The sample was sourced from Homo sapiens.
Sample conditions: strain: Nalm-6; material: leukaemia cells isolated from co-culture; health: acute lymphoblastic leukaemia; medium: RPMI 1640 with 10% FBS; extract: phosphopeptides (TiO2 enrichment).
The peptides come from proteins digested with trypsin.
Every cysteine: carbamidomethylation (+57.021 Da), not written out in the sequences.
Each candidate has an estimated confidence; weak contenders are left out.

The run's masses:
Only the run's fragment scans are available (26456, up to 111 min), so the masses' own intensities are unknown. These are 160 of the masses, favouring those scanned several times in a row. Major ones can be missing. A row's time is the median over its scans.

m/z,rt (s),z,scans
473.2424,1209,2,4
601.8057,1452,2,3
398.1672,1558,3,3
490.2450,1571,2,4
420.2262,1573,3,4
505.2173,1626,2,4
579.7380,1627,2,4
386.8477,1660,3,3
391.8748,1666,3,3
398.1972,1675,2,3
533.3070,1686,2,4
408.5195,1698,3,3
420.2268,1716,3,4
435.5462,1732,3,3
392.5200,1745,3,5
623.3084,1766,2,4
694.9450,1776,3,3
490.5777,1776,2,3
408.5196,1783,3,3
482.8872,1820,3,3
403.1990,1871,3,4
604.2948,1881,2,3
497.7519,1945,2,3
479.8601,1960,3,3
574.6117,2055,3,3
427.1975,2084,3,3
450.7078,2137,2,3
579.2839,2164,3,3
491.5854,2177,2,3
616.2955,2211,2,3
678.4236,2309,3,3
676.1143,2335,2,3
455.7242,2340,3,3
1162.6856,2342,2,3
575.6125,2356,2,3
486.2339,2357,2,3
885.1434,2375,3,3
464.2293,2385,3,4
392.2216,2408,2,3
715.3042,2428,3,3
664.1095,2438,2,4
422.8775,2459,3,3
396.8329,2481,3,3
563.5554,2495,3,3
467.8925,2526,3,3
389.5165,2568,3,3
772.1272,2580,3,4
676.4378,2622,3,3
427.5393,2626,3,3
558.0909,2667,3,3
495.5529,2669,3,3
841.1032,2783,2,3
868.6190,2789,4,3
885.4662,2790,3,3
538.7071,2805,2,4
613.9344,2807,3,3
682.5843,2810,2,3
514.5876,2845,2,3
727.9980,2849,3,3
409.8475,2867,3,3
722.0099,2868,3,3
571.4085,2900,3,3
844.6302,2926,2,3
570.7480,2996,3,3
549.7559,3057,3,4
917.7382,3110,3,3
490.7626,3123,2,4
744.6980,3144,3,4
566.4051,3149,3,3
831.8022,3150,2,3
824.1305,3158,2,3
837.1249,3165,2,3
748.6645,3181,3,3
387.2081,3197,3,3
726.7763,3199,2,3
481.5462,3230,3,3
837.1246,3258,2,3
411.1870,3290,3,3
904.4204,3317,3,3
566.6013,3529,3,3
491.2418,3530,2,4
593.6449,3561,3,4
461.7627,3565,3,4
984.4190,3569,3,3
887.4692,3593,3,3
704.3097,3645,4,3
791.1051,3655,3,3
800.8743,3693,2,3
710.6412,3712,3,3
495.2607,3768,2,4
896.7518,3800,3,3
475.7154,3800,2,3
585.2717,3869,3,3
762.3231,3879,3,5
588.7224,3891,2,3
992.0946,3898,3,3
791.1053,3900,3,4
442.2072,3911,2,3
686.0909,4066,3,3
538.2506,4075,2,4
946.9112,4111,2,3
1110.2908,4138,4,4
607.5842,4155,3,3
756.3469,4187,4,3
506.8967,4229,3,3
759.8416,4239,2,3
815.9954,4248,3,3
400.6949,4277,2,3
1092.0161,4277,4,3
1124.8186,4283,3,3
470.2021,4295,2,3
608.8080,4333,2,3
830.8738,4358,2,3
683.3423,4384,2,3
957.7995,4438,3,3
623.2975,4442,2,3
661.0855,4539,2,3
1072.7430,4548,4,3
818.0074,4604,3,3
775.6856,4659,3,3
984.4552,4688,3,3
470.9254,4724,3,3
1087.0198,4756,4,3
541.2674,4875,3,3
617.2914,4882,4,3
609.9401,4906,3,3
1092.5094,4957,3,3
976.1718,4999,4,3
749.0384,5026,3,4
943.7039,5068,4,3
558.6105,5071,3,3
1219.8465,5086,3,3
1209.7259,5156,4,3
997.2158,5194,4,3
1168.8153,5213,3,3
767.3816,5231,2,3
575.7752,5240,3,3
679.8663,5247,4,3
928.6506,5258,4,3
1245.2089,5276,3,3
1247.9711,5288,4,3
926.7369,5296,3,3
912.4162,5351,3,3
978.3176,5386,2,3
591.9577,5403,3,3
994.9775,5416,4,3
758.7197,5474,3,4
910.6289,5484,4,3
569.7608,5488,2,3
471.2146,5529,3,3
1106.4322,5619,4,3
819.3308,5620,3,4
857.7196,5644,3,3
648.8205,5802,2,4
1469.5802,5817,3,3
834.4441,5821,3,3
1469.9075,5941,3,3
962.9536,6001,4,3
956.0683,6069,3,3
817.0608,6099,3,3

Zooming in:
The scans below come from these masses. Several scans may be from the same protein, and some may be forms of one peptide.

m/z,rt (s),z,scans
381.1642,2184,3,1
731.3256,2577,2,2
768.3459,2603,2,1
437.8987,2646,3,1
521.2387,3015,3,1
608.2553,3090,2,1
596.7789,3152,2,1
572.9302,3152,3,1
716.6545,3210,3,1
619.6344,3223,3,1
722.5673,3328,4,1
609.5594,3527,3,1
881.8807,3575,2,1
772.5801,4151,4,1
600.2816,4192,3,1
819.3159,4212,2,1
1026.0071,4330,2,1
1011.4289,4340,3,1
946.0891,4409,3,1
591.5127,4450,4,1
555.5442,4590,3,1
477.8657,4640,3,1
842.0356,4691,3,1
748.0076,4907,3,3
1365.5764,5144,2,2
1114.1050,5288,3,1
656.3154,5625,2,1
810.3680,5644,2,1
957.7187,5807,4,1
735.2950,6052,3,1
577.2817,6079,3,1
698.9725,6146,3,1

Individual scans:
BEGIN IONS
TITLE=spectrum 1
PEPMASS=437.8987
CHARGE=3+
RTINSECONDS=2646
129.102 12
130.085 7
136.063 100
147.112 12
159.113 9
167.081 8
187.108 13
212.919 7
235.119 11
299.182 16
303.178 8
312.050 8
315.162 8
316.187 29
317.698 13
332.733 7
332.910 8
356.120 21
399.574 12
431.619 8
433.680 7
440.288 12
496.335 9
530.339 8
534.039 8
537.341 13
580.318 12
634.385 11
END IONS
Sequence: RAAPTT(+79.97)PPPPVK
Confidence: 65%
Alternative assignments: RAAPT(+79.97)TPPPPVK (25%)
Localization is not certain.
Protein: NCK-interacting protein with SH3 domain (NCKIPSD, Q9NZQ3)
Interpreted peaks (top candidate): y1 at 147.11, y4 at 440.29, y5 at 537.34, y6 at 634.39, y6(2+) at 317.70, b3 at 299.18, y1-H2O at 129.10, y1-NH3 at 130.09, b6-H3PO4 at 580.32

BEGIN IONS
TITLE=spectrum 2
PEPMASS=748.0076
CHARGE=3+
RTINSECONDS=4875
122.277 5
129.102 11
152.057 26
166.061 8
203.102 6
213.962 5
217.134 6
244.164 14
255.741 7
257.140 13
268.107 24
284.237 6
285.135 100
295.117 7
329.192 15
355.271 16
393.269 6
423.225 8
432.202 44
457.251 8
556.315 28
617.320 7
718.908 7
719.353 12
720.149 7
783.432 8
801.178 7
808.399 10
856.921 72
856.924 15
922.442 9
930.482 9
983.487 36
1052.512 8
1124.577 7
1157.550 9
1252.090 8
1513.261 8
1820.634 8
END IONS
Sequence: FHFPPLDTHS(+79.97)PTNDVQPGR
Confidence: 85%
Protein: ETS translocation variant 3 (ETV3, P41162)
Interpreted peaks: y3 at 329.19, y4 at 457.25, y5 at 556.32, y9 at 983.49, b2 at 285.14, b3 at 432.20, y10-H3PO4 at 1052.51, y15-H3PO4(2+) at 808.40, y16-H3PO4(2+) at 856.92, a2 at 257.14, int. PPLD at 423.23

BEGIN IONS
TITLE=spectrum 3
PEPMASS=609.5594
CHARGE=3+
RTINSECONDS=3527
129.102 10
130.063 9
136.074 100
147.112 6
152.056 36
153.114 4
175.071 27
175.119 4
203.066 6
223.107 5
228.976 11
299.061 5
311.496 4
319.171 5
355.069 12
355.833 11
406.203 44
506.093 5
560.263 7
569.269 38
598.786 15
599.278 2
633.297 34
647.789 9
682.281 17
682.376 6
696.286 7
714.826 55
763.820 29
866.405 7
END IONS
Sequence: DSYS(+79.97)SSRS(+79.97)DLYSSGR
Confidence: 45%
Alternative assignments: DSYS(+79.97)SS(+79.97)RSDLYSSGR (25%); DSYS(+79.97)S(+79.97)SRSDLYSSGR (20%)
Localization is not certain.
Protein: RNA-binding motif protein, X chromosome (RBMX, P38159)
Interpreted peaks (top candidate): y1 at 175.12, y3 at 319.17, y4 at 406.20, y5 at 569.27, b2 at 203.07, y8-H3PO4 at 866.41, y11-H3PO4(2+) at 598.79, y12-H3PO4(2+) at 682.28, y13-H3PO4(2+) at 763.82, a2 at 175.07, immonium Y at 136.07

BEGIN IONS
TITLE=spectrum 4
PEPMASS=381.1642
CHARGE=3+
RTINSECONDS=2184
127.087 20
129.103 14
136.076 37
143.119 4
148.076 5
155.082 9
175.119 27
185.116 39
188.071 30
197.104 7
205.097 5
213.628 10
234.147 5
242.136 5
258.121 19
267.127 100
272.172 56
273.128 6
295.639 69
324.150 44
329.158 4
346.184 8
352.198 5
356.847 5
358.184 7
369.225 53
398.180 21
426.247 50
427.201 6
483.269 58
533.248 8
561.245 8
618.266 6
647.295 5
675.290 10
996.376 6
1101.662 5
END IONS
Sequence: GRDS(+79.97)YGGPPR
Confidence: 99%
Protein: RNA-binding motif protein, X chromosome (RBMX, P38159) (or a close relative)
Interpreted peaks: y1 at 175.12, y2 at 272.17, y3 at 369.23, y3(2+) at 185.12, y4 at 426.25, y4(2+) at 213.63, y5 at 483.27, y5(2+) at 242.14, b3 at 329.16, y3-NH3 at 352.20, y7-H3PO4(2+) at 358.18, b2-NH3 at 197.10, b4-H3PO4 at 398.18, b5-H3PO4 at 561.25, b6-H3PO4 at 618.27, b7-H3PO4 at 675.29, int. GP-CO at 127.09, int. GP at 155.08, immonium Y at 136.08

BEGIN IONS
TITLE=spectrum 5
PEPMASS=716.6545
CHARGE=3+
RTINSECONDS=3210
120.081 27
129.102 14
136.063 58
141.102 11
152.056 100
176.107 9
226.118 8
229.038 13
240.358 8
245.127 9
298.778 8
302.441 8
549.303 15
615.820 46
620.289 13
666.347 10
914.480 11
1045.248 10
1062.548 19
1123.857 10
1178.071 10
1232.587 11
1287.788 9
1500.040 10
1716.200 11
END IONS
Sequence: FTS(+79.97)QDASTPASSELNKQEK
Confidence: 20%
Alternative assignments: FTSQDAS(+79.97)TPASSELNKQEK (20%); FT(+79.97)SQDASTPASSELNKQEK (15%); FTSQDAST(+79.97)PASSELNKQEK (5%)
Localization is not certain.
Protein: Claspin (CLSPN, Q9HAW4), if the peptide is right
Interpreted peaks (top candidate): y9 at 1062.55, y11(2+) at 615.82, y12(2+) at 666.35, y1-H2O at 129.10, immonium F at 120.08

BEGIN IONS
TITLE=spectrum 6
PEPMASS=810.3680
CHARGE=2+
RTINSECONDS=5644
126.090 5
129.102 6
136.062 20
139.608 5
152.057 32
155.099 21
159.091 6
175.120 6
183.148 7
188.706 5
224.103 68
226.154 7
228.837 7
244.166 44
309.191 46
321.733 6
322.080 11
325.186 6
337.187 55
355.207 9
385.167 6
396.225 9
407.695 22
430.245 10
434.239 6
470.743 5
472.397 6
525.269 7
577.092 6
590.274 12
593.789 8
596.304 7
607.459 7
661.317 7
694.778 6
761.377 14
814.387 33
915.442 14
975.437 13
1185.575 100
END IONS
Sequence: PGS(+79.97)LPLNAEACWPK
Confidence: 99%
Protein: Hydroxymethylglutaryl-CoA synthase, cytoplasmic (HMGCS1, Q01581)
Interpreted peaks: y2 at 244.17, y3 at 430.25, y4 at 590.27, y5 at 661.32, y8 at 975.44, y10 at 1185.58, b3 at 322.08, y1-H2O at 129.10, y2-H2O at 226.15, b3-H3PO4 at 224.10, b4-H3PO4 at 337.19, b5-H3PO4 at 434.24, precursor-H3PO4(2+) at 761.38, int. PLN at 325.19, int. PLNA at 396.23, int. PLNAE at 525.27, int. PLNAEA at 596.30, immonium W at 159.09

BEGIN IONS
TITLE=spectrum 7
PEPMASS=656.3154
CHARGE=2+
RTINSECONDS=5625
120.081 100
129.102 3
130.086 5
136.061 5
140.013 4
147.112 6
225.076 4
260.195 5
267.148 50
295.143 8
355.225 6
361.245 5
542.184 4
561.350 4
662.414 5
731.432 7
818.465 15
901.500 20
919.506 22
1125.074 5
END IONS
Sequence: FFTSS(+79.97)TSLTLK
Confidence: 60%
Alternative assignments: FFTS(+79.97)STSLTLK (20%); FFTSST(+79.97)SLTLK (5%)
Localization is not certain.
Protein: Nuclear pore complex protein Nup88 (NUP88, Q99567)
Interpreted peaks (top candidate): y1 at 147.11, y2 at 260.20, y3 at 361.25, y5 at 561.35, y6 at 662.41, b2 at 295.14, y1-H2O at 129.10, y1-NH3 at 130.09, y7-H3PO4 at 731.43, y8-H3PO4 at 818.47, y9-H3PO4 at 919.51, a2 at 267.15, immonium F at 120.08

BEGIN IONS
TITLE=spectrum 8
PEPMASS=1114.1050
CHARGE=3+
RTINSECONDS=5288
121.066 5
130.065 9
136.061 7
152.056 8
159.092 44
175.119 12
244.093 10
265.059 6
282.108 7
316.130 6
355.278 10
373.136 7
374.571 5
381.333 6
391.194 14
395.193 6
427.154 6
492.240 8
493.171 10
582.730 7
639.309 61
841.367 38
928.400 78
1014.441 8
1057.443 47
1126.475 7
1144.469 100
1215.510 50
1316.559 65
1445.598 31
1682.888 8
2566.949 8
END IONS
Sequence: S(+79.97)PDLSNQNSDQANEEWETASESSDFTSER
Confidence: 90%
Alternative assignments: SPDLS(+79.97)NQNSDQANEEWETASESSDFTSER (5%)
Localization is not certain.
Protein: Protein PRRC2A (PRRC2A, P48634)
Interpreted peaks (top candidate): y1 at 175.12, y3 at 391.19, y4 at 492.24, y5 at 639.31, y7 at 841.37, y8 at 928.40, y9 at 1057.44, y10 at 1144.47, y11 at 1215.51, y12 at 1316.56, y13 at 1445.60, b2 at 265.06, b4 at 493.17, y10-H2O at 1126.48, b3-H3PO4 at 282.11, b4-H3PO4 at 395.19, int. DQ at 244.09, int. EW at 316.13, int. NEE at 373.14, immonium W at 159.09

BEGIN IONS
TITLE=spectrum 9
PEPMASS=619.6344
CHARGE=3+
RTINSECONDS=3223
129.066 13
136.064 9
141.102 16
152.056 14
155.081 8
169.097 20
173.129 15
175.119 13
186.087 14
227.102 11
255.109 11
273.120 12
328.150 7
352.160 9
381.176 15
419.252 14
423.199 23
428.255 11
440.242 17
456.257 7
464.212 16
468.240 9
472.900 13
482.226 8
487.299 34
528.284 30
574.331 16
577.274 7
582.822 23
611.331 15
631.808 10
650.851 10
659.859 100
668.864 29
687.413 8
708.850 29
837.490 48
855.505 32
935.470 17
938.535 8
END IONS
Sequence: AGGSPAPGPET(+79.97)PAISPSKR
Confidence: 75%
Alternative assignments: AGGSPAPGPETPAIS(+79.97)PSKR (25%)
Localization is not certain.
Protein: Deoxyuridine 5'-triphosphate nucleotidohydrolase, mitochondrial (DUT, P33316)
Interpreted peaks (top candidate): y1 at 175.12, y4 at 487.30, y5 at 574.33, y6 at 687.41, y8 at 855.51, y8(2+) at 428.26, y11(2+) at 631.81, y13(2+) at 708.85, b2 at 129.07, b3 at 186.09, b4 at 273.12, y8-H2O at 837.49, y8-H2O(2+) at 419.25, y9-H3PO4 at 938.54, y11-H3PO4(2+) at 582.82, y12-H3PO4(2+) at 611.33, y13-H3PO4(2+) at 659.86, b4-H2O at 255.11, b5-H2O at 352.16, b6-H2O at 423.20, b8-H2O at 577.27, int. PA-CO at 141.10, int. PG at 155.08, int. PA at 169.10, int. PE at 227.10, int. PGPE at 381.18

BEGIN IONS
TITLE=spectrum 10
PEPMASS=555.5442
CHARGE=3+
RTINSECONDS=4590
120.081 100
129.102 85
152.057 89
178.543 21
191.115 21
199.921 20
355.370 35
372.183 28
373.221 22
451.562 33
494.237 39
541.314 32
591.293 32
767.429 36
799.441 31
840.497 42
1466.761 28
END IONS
Sequence: KPFS(+79.97)VSS(+79.97)T(+79.97)PTMSR
Confidence: 30%
Alternative assignments: KPFS(+79.97)VS(+79.97)ST(+79.97)PTMSR (25%); KPFS(+79.97)VS(+79.97)S(+79.97)TPTMSR (20%); KPFSVS(+79.97)S(+79.97)T(+79.97)PTMSR (10%)
Localization is not certain.
Protein: TATA element modulatory factor (TMF1, P82094)
Interpreted peaks (top candidate): y4 at 494.24, y5 at 591.29, b3 at 373.22, b5-H3PO4 at 541.31, immonium F at 120.08

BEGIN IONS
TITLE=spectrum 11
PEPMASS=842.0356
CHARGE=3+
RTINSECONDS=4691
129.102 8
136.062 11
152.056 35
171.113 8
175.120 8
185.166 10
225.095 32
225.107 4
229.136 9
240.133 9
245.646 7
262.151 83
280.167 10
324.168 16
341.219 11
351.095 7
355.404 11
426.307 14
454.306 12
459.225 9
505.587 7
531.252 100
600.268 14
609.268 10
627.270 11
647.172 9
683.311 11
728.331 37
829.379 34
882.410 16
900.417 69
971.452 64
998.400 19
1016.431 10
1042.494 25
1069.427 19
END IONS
Sequence: LGLGLDDESNNQQAAATQS(+79.97)PGDSR
Confidence: 98%
Protein: Histone acetyltransferase p300 (EP300, Q09472)
Interpreted peaks: y1 at 175.12, y2 at 262.15, y5 at 531.25, y9 at 998.40, y10 at 1069.43, b2 at 171.11, b4 at 341.22, b5 at 454.31, b9 at 900.42, y6-H3PO4 at 600.27, y7-H3PO4 at 728.33, y8-H3PO4 at 829.38, y10-H3PO4 at 971.45, y11-H3PO4 at 1042.49, b9-H2O at 882.41, a5 at 426.31

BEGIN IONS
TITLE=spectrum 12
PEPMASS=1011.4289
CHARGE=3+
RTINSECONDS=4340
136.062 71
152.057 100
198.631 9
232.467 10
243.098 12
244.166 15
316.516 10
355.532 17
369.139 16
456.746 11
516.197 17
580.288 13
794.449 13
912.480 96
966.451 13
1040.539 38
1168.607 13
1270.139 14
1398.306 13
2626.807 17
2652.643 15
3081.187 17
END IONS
Sequence: (+42.01)-AESGESGGPPGSQDS(+79.97)AAGAEGAGAPAAAASAEPK
Confidence: 25%
Alternative assignments: (+42.01)-AESGESGGPPGS(+79.97)QDSAAGAEGAGAPAAAASAEPK (25%); (+42.01)-AESGES(+79.97)GGPPGSQDSAAGAEGAGAPAAAASAEPK (5%)
Localization is not certain.
Protein: Ubiquilin-1 (UBQLN1, Q9UMX0), if the peptide is right
Interpreted peaks (top candidate): y2 at 244.17, y10 at 912.48, y10(2+) at 456.75, y12 at 1040.54, y14 at 1168.61, b2 at 243.10, b5 at 516.20, b4-H2O at 369.14

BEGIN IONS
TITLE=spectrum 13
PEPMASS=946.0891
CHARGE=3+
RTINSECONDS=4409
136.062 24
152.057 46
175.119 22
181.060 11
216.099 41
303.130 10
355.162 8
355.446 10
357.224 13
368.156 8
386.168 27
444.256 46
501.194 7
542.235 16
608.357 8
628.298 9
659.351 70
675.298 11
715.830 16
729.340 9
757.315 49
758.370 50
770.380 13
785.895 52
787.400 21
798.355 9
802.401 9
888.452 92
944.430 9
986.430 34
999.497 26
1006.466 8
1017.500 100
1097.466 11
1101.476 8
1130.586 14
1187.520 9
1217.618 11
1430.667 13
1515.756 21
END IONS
Sequence: SQSSEGVSSLSSSPSNSLETQSQSLS(+79.97)R
Confidence: 90%
Alternative assignments: SQSSEGVSSLSSSPSNSLETQSQS(+79.97)LSR (10%)
Localization is not certain.
Protein: Ubiquitin conjugation factor E4 B (UBE4B, O95155)
Interpreted peaks (top candidate): y1 at 175.12, y4 at 542.24, y6 at 757.32, y8 at 986.43, b2 at 216.10, b3 at 303.13, b7 at 675.30, y3-H3PO4 at 357.22, y4-H3PO4 at 444.26, y6-H3PO4 at 659.35, y7-H3PO4 at 787.40, y8-H3PO4 at 888.45, y9-H3PO4 at 1017.50, y9-H2O at 1097.47, y10-H3PO4 at 1130.59, y11-H3PO4 at 1217.62, y14-H3PO4 at 1515.76, y14-H3PO4(2+) at 758.37, y14-H2O(2+) at 798.36, b5-H2O at 501.19, b10-H2O at 944.43, int. SPSN at 386.17, int. PSNSLE at 628.30

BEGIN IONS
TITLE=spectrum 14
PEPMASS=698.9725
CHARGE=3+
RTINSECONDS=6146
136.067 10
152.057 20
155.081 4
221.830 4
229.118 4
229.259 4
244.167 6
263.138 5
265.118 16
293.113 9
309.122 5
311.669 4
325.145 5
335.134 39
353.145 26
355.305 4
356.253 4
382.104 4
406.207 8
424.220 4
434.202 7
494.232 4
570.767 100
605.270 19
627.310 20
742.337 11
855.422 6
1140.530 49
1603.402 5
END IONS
Sequence: (-17.03)-QAS(+79.97)TVEYLPGMLHSNCPK
Confidence: 45%
Alternative assignments: (-17.03)-QASTVEY(+79.97)LPGMLHSNCPK (25%); (-17.03)-QAST(+79.97)VEYLPGMLHSNCPK (20%)
Localization is not certain.
Protein: Nonsense-mediated mRNA decay factor SMG8 (SMG8, Q8ND04)
Interpreted peaks (top candidate): y2 at 244.17, y5 at 605.27, y6 at 742.34, y7 at 855.42, y10 at 1140.53, y10(2+) at 570.77, y11(2+) at 627.31, b4-H3PO4 at 353.15, a2 at 155.08, int. VE at 229.12, int. EY-CO at 265.12, int. EY at 293.11

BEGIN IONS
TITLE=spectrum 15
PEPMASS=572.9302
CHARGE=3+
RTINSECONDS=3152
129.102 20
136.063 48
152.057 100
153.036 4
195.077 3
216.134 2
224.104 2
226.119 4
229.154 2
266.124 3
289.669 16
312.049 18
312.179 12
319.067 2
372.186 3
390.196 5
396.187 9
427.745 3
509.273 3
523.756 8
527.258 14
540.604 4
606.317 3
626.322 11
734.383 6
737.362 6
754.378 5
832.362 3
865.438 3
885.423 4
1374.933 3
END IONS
Sequence: (-17.03)-QSKLS(+79.97)PQMQVHQDK
Confidence: 85%
Alternative assignments: (-17.03)-QS(+79.97)KLSPQMQVHQDK (10%)
Localization is not certain.
Protein: Nucleosome-remodeling factor subunit BPTF (BPTF, Q12830)
Interpreted peaks (top candidate): y3 at 390.20, y4 at 527.26, y5 at 626.32, y6 at 754.38, y7 at 885.42, b7 at 832.36, y1-H2O at 129.10, y3-H2O at 372.19, y6-NH3 at 737.36, b5-H3PO4 at 509.27, b6-H3PO4 at 606.32, b7-H3PO4 at 734.38, b8-H3PO4 at 865.44

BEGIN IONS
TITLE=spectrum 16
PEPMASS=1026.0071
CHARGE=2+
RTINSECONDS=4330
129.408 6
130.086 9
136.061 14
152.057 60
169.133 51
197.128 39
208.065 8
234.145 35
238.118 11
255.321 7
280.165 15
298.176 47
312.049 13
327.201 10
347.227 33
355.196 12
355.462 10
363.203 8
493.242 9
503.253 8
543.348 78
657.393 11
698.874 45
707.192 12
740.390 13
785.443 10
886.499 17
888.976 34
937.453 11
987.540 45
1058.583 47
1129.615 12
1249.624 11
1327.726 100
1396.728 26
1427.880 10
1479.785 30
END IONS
Sequence: ASPVTTS(+79.97)PTAATTQNPVLSK
Confidence: 98%
Protein: Isoform 3 of Ligand-dependent corepressor (LCOR, Q96JN0-3) (or a close relative)
Interpreted peaks: y2 at 234.15, y3 at 347.23, y5 at 543.35, y6 at 657.39, y7 at 785.44, y8 at 886.50, y9 at 987.54, y10 at 1058.58, y11 at 1129.62, y13 at 1327.73, b4 at 355.20, y1-NH3 at 130.09, y14-H3PO4 at 1396.73, y14-H3PO4(2+) at 698.87, b3-H2O at 238.12, a4 at 327.20, int. PV-CO at 169.13, int. PV at 197.13, int. PVT-H2O at 280.17, int. PVT at 298.18

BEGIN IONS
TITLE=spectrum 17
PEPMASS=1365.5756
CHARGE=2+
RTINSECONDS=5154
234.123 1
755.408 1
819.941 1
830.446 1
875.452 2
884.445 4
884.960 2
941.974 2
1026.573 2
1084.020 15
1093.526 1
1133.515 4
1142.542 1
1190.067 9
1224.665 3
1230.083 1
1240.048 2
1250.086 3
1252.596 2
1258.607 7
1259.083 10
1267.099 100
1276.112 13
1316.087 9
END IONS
Sequence: GPPDFS(+79.97)S(+79.97)DEEREPTPVLGSGAAAAGR
Confidence: 90%
Protein: Lamina-associated polypeptide 2, isoforms beta/gamma (TMPO, P42167)
Interpreted peaks: y10 at 830.45, y12 at 1026.57, y14 at 1224.67, y16(2+) at 755.41, y17(2+) at 819.94, y18(2+) at 884.45, y19(2+) at 941.97, y18-H2O(2+) at 875.45, y22-H3PO4(2+) at 1133.52, b3-H2O at 234.12

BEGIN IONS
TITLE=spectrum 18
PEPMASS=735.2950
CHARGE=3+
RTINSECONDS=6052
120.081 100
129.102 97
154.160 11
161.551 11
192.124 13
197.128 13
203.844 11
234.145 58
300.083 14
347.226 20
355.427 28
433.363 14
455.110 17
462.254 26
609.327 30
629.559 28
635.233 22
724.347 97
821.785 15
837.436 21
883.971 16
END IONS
Sequence: KS(+79.97)PVFSDEDS(+79.97)DLDFDISK
Confidence: 35%
Alternative assignments: KS(+79.97)PVFS(+79.97)DEDSDLDFDISK (35%); KSPVFS(+79.97)DEDS(+79.97)DLDFDISK (20%)
Localization is not certain.
Protein: U3 small nucleolar ribonucleoprotein protein MPP10 (MPHOSPH10, O00566)
Interpreted peaks (top candidate): y2 at 234.15, y3 at 347.23, y4 at 462.25, y5 at 609.33, y6 at 724.35, y7 at 837.44, y1-H2O at 129.10, b11-H3PO4(2+) at 635.23, int. PV at 197.13, immonium F at 120.08

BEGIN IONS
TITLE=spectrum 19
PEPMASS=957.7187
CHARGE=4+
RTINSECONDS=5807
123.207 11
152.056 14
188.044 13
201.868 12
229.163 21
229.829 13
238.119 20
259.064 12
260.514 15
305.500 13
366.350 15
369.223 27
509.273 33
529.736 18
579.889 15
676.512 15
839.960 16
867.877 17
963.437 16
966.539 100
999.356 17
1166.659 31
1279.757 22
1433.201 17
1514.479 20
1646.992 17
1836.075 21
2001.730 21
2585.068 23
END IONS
Sequence: GT(+79.97)PLGTPATSPPPAPLCHSDDYVHISLPQATVTPPR
Confidence: 20%
Alternative assignments: GTPLGTPATS(+79.97)PPPAPLCHSDDYVHISLPQATVTPPR (15%); GTPLGT(+79.97)PATSPPPAPLCHSDDYVHISLPQATVTPPR (15%)
Localization is not certain.
Protein: Hamartin (TSC1, Q92574), if the peptide is right
Interpreted peaks (top candidate): y3 at 369.22, y9 at 966.54, y11 at 1166.66, y12 at 1279.76, y15(2+) at 839.96, y26(2+) at 1433.20, b10 at 963.44, b3-H3PO4 at 238.12, b6-H3PO4 at 509.27

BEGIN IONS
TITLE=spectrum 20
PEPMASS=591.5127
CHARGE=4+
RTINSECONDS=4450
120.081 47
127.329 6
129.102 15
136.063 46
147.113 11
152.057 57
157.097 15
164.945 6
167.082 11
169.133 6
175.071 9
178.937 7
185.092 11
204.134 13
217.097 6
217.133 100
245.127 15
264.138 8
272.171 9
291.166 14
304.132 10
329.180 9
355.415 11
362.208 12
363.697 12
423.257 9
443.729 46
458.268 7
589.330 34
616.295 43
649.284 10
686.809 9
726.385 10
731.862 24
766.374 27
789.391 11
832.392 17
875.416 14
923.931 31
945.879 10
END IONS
Sequence: PFSSPSMS(+79.97)PSHGMNIHNLASGK
Confidence: 95%
Protein: Ran-binding protein 9 (RANBP9, Q96S59)
Interpreted peaks: y1 at 147.11, y2 at 204.13, y3 at 291.17, y6 at 589.33, y7 at 726.39, y7(2+) at 363.70, y14(2+) at 731.86, b2 at 245.13, y1-H2O at 129.10, y15-H3PO4(2+) at 766.37, y17-H3PO4(2+) at 875.42, y18-H3PO4(2+) at 923.93, a2 at 217.13, int. SP-CO at 157.10, int. SP-H2O at 167.08, int. SS at 175.07, int. SP at 185.09, int. LASG at 329.18, immonium F at 120.08

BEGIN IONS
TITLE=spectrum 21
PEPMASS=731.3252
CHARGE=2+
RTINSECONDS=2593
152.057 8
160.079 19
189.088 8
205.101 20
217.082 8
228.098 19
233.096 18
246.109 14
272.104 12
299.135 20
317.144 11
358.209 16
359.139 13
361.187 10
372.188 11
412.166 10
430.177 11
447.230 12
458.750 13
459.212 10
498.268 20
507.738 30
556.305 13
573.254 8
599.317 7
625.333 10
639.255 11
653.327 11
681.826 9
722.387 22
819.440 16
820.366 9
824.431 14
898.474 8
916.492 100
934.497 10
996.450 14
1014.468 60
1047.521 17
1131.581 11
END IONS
Sequence: MTGSAPPPS(+79.97)PTPNK
Confidence: 90%
Alternative assignments: MTGSAPPPSPT(+79.97)PNK (5%)
Localization is not certain.
Protein: Zinc finger MYM-type protein 2 (ZMYM2, Q9UBW7)
Interpreted peaks (top candidate): y3 at 358.21, y5 at 556.31, y7 at 820.37, y8(2+) at 459.21, y9 at 1014.47, y9(2+) at 507.74, b2 at 233.10, y6-H3PO4 at 625.33, y7-H3PO4 at 722.39, y8-H3PO4 at 819.44, y9-H3PO4 at 916.49, y9-H2O at 996.45, y9-H3PO4(2+) at 458.75, y12-H3PO4 at 1131.58, b3-H2O at 272.10, b4-H2O at 359.14, b5-H2O at 430.18, a2 at 205.10, int. TGS-H2O at 228.10, int. TGS at 246.11, int. TGSA at 317.14

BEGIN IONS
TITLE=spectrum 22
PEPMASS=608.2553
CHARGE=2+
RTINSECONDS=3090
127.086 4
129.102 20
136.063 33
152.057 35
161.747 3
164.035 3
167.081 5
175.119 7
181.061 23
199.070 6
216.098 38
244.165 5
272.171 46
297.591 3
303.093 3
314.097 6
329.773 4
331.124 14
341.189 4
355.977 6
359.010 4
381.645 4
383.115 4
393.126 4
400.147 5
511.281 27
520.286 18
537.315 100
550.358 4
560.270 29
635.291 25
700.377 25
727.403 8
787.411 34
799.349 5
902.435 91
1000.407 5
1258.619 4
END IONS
Sequence: SQDSYPVS(+79.97)PR
Confidence: 99%
Protein: Ran-binding protein 9 (RANBP9, Q96S59)
Interpreted peaks: y1 at 175.12, y2 at 272.17, y5 at 635.29, y8 at 1000.41, b2 at 216.10, b3 at 331.12, y3-H3PO4 at 341.19, y5-H3PO4 at 537.32, y6-H3PO4 at 700.38, y7-H3PO4 at 787.41, y8-H3PO4 at 902.44, b2-NH3 at 199.07, b3-NH3 at 314.10, b4-H2O at 400.15

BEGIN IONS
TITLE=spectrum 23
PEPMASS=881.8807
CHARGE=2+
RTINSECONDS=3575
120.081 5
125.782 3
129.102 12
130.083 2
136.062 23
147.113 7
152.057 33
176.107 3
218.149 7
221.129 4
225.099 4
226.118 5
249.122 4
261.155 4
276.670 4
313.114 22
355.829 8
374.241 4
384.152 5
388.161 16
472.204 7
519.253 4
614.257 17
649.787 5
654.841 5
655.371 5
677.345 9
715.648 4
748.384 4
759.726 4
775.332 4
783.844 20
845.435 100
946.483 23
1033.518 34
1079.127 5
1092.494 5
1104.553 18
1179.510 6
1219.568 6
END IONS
Sequence: FTS(+79.97)QDASTPASSELNK
Confidence: 90%
Alternative assignments: FT(+79.97)SQDASTPASSELNK (10%)
Localization is not certain.
Protein: Claspin (CLSPN, Q9HAW4)
Interpreted peaks (top candidate): y1 at 147.11, y2 at 261.16, y3 at 374.24, y6 at 677.35, y7 at 748.38, y8 at 845.44, y9 at 946.48, y10 at 1033.52, y11 at 1104.55, y12 at 1219.57, b2 at 249.12, y1-H2O at 129.10, a2 at 221.13, int. PASSE at 472.20, immonium F at 120.08

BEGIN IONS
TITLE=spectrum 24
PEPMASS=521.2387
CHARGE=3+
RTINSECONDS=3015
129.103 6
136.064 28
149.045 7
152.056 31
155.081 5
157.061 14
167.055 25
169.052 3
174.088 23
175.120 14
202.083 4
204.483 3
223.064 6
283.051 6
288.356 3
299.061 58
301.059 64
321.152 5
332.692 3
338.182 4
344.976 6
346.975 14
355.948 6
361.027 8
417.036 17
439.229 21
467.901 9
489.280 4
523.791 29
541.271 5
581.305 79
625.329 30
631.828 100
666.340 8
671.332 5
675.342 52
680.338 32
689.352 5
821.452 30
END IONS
Sequence: NSTDS(+79.97)RPVSVTYR
Confidence: 99%
Protein: WD repeat-containing protein 20 (WDR20, Q8TBZ3)
Interpreted peaks: y1 at 175.12, y2 at 338.18, y3 at 439.23, y5 at 625.33, y7 at 821.45, y8(2+) at 489.28, b2 at 202.08, y2-NH3 at 321.15, y9-H3PO4(2+) at 523.79, y10-H3PO4(2+) at 581.31, y11-H3PO4(2+) at 631.83, y12-H3PO4(2+) at 675.34, a2 at 174.09

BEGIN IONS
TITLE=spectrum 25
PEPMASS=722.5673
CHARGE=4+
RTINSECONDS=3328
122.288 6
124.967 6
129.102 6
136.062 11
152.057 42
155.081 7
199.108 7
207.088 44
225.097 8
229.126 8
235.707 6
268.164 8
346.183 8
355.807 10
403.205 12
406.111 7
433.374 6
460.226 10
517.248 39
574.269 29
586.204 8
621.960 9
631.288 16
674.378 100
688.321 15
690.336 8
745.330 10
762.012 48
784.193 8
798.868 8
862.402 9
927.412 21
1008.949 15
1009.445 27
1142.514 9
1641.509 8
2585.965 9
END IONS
Sequence: AHT(+79.97)PTPGIYM(+15.99)GRPTHSGGGGGGGGGGGGGGGGR
Confidence: 45%
Alternative assignments: AHTPT(+79.97)PGIYM(+15.99)GRPTHSGGGGGGGGGGGGGGGGR (35%); AHTPTPGIYM(+15.99)GRPTHS(+79.97)GGGGGGGGGGGGGGGGR (5%)
Localization is not certain.
Protein: Transformer-2 protein homolog alpha (TRA2A, Q13595)
Interpreted peaks (top candidate): y4 at 346.18, y5 at 403.21, y6 at 460.23, y7 at 517.25, y8 at 574.27, y9 at 631.29, y11 at 745.33, int. PGI at 268.16

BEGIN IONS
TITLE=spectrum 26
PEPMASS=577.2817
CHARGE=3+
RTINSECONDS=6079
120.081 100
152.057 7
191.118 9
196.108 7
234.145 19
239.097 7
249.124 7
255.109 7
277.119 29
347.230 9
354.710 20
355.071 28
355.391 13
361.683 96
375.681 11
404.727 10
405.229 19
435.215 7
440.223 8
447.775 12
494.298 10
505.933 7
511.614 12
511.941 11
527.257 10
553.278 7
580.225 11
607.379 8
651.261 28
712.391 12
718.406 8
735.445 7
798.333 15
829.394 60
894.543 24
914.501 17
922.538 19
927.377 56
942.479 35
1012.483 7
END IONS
Sequence: DRPASGS(+79.97)PFQLFLSK
Confidence: 99%
Protein: E3 ubiquitin-protein ligase UHRF1 (UHRF1, Q96T88)
Interpreted peaks: y2 at 234.15, y3 at 347.23, y4 at 494.30, y5 at 607.38, y6 at 735.45, b4 at 440.22, b5 at 527.26, y6-NH3 at 718.41, b2-NH3 at 255.11, b8-H3PO4(2+) at 375.68, immonium F at 120.08

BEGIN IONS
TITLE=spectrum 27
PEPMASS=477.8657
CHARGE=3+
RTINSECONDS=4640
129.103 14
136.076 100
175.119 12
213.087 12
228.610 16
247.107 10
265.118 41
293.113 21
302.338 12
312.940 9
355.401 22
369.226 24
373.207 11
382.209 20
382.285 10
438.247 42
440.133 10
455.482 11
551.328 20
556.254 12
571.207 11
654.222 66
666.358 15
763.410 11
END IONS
Sequence: YEYDPDIS(+79.97)PPR
Confidence: 99%
Protein: BUD13 homolog (BUD13, Q9BRD0)
Interpreted peaks: y1 at 175.12, y3 at 369.23, b2 at 293.11, b4 at 571.21, y4-H3PO4 at 438.25, y5-H3PO4 at 551.33, y6-H3PO4 at 666.36, y7-H3PO4 at 763.41, y7-H3PO4(2+) at 382.21, a2 at 265.12, int. DP at 213.09, immonium Y at 136.08

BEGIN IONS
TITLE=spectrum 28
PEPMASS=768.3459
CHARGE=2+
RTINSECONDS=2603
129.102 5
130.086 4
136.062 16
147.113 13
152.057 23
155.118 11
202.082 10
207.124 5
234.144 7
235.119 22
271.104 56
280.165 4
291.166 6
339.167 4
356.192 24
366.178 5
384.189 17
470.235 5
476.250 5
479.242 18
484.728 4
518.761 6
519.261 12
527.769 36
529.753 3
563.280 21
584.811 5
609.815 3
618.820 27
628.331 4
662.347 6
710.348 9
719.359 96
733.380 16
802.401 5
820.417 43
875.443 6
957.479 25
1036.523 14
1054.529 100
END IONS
Sequence: SNS(+79.97)LPHSAVSNAGSK
Confidence: 99%
Protein: WD repeat-containing protein 20 (WDR20, Q8TBZ3)
Interpreted peaks: y1 at 147.11, y2 at 234.14, y3 at 291.17, y5 at 476.25, y6 at 563.28, y7 at 662.35, y8 at 733.38, y9 at 820.42, y10 at 957.48, y10(2+) at 479.24, y11 at 1054.53, y11(2+) at 527.77, b2 at 202.08, y1-H2O at 129.10, y1-NH3 at 130.09, y9-H2O at 802.40, y10-H2O(2+) at 470.24, y11-H2O at 1036.52, y11-H2O(2+) at 518.76, y11-NH3(2+) at 519.26, y13-H3PO4(2+) at 618.82, b3-H3PO4 at 271.10, b4-H3PO4 at 384.19, b9-H3PO4 at 875.44, precursor-H3PO4(2+) at 719.36, int. PH-CO at 207.12, int. PH at 235.12

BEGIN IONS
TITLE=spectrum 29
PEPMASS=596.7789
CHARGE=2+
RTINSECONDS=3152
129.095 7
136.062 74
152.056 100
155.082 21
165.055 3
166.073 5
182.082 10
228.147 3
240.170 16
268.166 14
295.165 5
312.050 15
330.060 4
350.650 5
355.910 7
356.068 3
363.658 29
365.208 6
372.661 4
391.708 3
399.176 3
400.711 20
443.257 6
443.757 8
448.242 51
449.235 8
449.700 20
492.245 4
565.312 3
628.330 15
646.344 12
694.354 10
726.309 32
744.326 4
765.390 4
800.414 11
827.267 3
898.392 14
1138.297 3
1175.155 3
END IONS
Sequence: RAHT(+79.97)PTPGIY
Confidence: 98%
Protein: Transformer-2 protein homolog alpha (TRA2A, Q13595)
Interpreted peaks: y1 at 182.08, y2 at 295.17, y4 at 449.24, b2 at 228.15, b3 at 365.21, b6 at 744.33, b6(2+) at 372.66, b8 at 898.39, b8(2+) at 449.70, b4-H3PO4 at 448.24, b6-H3PO4 at 646.34, b6-H2O at 726.31, b6-H2O(2+) at 363.66, b8-H3PO4 at 800.41, b8-H3PO4(2+) at 400.71, int. PG at 155.08, int. PGI at 268.17

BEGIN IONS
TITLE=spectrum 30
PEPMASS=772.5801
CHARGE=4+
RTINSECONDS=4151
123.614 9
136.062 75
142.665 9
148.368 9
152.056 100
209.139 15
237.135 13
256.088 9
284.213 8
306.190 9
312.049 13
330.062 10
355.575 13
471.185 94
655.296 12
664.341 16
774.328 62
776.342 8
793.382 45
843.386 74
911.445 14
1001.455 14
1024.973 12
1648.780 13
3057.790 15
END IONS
Sequence: HVIADQEVMETNRVES(+79.97)VEPSENEAS(+79.97)K
Confidence: 35%
Alternative assignments: HVIADQEVMETNRVES(+79.97)VEPS(+79.97)ENEASK (10%); HVIADQEVMET(+79.97)NRVESVEPSENEAS(+79.97)K (10%)
Localization is not certain.
Protein: Pinin (PNN, Q9H307), if the peptide is right
Interpreted peaks (top candidate): y8(2+) at 471.19, b2 at 237.14, b6 at 664.34, b7 at 793.38, y8-H3PO4 at 843.39, b18-H3PO4(2+) at 1024.97, a2 at 209.14

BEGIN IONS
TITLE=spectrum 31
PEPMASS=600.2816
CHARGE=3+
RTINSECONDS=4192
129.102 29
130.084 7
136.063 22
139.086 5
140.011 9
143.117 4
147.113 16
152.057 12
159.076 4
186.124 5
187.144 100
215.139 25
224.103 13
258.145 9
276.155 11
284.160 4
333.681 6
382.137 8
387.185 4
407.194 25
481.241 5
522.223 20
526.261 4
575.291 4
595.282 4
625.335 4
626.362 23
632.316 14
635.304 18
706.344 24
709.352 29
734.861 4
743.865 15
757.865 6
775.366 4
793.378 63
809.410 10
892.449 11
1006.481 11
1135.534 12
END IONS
Sequence: TLS(+79.97)PGKENVSALDMEK
Confidence: 99%
Protein: Pinin (PNN, Q9H307)
Interpreted peaks: y1 at 147.11, y2 at 276.16, y3 at 407.19, y4 at 522.22, y5 at 635.30, y6 at 706.34, y7 at 793.38, y8 at 892.45, y10 at 1135.53, y11(2+) at 632.32, y13(2+) at 709.35, b2 at 215.14, b3 at 382.14, y1-H2O at 129.10, y1-NH3 at 130.08, y2-H2O at 258.15, y7-H2O at 775.37, y14-H3PO4(2+) at 743.87, b3-H3PO4 at 284.16, b8-H3PO4 at 809.41, a2 at 187.14, int. SA at 159.08, int. GK at 186.12, int. SALD at 387.19, int. PGKEN at 526.26, int. PGKENV at 625.34

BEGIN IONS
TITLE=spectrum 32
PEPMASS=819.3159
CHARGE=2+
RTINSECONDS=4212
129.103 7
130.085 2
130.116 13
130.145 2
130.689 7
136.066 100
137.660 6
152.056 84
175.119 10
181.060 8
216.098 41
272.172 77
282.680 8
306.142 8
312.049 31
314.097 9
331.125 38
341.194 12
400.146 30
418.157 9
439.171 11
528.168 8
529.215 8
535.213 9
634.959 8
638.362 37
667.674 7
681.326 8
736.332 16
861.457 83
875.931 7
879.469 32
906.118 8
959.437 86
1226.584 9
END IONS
Sequence: SQDSYPGS(+79.97)PSLS(+79.97)PR
Confidence: 95%
Protein: Ran-binding protein 10 (RANBP10, Q6VN20)
Interpreted peaks: y1 at 175.12, y2 at 272.17, y3 at 439.17, y6 at 736.33, y9(2+) at 529.22, b2 at 216.10, b3 at 331.13, b4 at 418.16, y3-H3PO4 at 341.19, y6-H3PO4 at 638.36, y9-H3PO4 at 959.44, b3-NH3 at 314.10, b4-H2O at 400.15

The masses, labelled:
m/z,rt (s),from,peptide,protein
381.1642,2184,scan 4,GRDS(+79.97)YGGPPR,RBMX (or a close relative)
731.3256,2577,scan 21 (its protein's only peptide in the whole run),MTGSAPPPS(+79.97)PTPNK (site uncertain),ZMYM2 (rests on one peptide)
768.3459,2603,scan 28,SNS(+79.97)LPHSAVSNAGSK,WDR20
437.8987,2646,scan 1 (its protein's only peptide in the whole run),RAAPTT(+79.97)PPPPVK (site uncertain),NCKIPSD (rests on one peptide)
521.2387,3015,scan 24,NSTDS(+79.97)RPVSVTYR,WDR20
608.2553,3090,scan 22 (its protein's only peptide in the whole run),SQDSYPVS(+79.97)PR,RANBP9 (rests on one peptide)
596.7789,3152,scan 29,RAHT(+79.97)PTPGIY,TRA2A
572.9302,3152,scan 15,(-17.03)-QSKLS(+79.97)PQMQVHQDK (site uncertain),BPTF
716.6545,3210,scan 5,FTS(+79.97)QDASTPASSELNKQEK (only a guess),"CLSPN, if the peptide is right"
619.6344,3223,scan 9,AGGSPAPGPET(+79.97)PAISPSKR (site uncertain),DUT
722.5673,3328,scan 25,AHT(+79.97)PTPGIYM(+15.99)GRPTHSGGGGGGGGGGGGGGGGR (site uncertain),TRA2A
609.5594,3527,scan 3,DSYS(+79.97)SSRS(+79.97)DLYSSGR (site uncertain),RBMX
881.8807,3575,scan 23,FTS(+79.97)QDASTPASSELNK (site uncertain),CLSPN
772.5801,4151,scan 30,HVIADQEVMETNRVES(+79.97)VEPSENEAS(+79.97)K (only a guess),"PNN, if the peptide is right"
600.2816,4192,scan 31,TLS(+79.97)PGKENVSALDMEK,PNN
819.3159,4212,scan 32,SQDSYPGS(+79.97)PSLS(+79.97)PR,RANBP10
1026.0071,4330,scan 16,ASPVTTS(+79.97)PTAATTQNPVLSK,LCOR (or a close relative)
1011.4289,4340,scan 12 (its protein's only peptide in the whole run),(+42.01)-AESGESGGPPGSQDS(+79.97)AAGAEGAGAPAAAASAEPK (only a guess),"UBQLN1, if the peptide is right (rests on one peptide)"
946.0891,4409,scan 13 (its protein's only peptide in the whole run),SQSSEGVSSLSSSPSNSLETQSQSLS(+79.97)R (site uncertain),UBE4B (rests on one peptide)
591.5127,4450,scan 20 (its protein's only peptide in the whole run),PFSSPSMS(+79.97)PSHGMNIHNLASGK,RANBP9 (rests on one peptide)
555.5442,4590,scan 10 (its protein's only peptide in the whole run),KPFS(+79.97)VSS(+79.97)T(+79.97)PTMSR (site uncertain),TMF1 (rests on one peptide)
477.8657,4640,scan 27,YEYDPDIS(+79.97)PPR,BUD13
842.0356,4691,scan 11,LGLGLDDESNNQQAAATQS(+79.97)PGDSR,EP300
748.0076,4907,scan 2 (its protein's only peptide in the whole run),FHFPPLDTHS(+79.97)PTNDVQPGR,ETV3 (rests on one peptide)
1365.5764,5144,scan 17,GPPDFS(+79.97)S(+79.97)DEEREPTPVLGSGAAAAGR,TMPO
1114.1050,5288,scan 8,S(+79.97)PDLSNQNSDQANEEWETASESSDFTSER (site uncertain),PRRC2A
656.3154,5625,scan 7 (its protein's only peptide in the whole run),FFTSS(+79.97)TSLTLK (site uncertain),NUP88 (rests on one peptide)
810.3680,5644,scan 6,PGS(+79.97)LPLNAEACWPK,HMGCS1
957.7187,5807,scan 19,GT(+79.97)PLGTPATSPPPAPLCHSDDYVHISLPQATVTPPR (only a guess),"TSC1, if the peptide is right"
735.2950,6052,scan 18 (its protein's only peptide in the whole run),KS(+79.97)PVFSDEDS(+79.97)DLDFDISK (site uncertain),MPHOSPH10 (rests on one peptide)
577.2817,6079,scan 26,DRPASGS(+79.97)PFQLFLSK,UHRF1
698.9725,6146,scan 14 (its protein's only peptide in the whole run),(-17.03)-QAS(+79.97)TVEYLPGMLHSNCPK (site uncertain),SMG8 (rests on one peptide)

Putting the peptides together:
- Scans 3 and 4: 2 peptides of RNA-binding motif protein, X chromosome (RBMX, P38159). These scans cover residues 186-195 and 325-339 of its 391 residues. 1 of the peptides could also come from a close relative.
- Scans 20 and 22: 2 peptides of Ran-binding protein 9 (RANBP9, Q96S59). These scans cover residues 470-501 of its 729 residues.
- Scans 24 and 28: 2 peptides of WD repeat-containing protein 20 (WDR20, Q8TBZ3). These scans cover residues 356-368 and 432-446 of its 569 residues.
- Scans 25 and 29: 2 peptides of Transformer-2 protein homolog alpha (TRA2A, Q13595). These scans cover residues 199-232 of its 282 residues.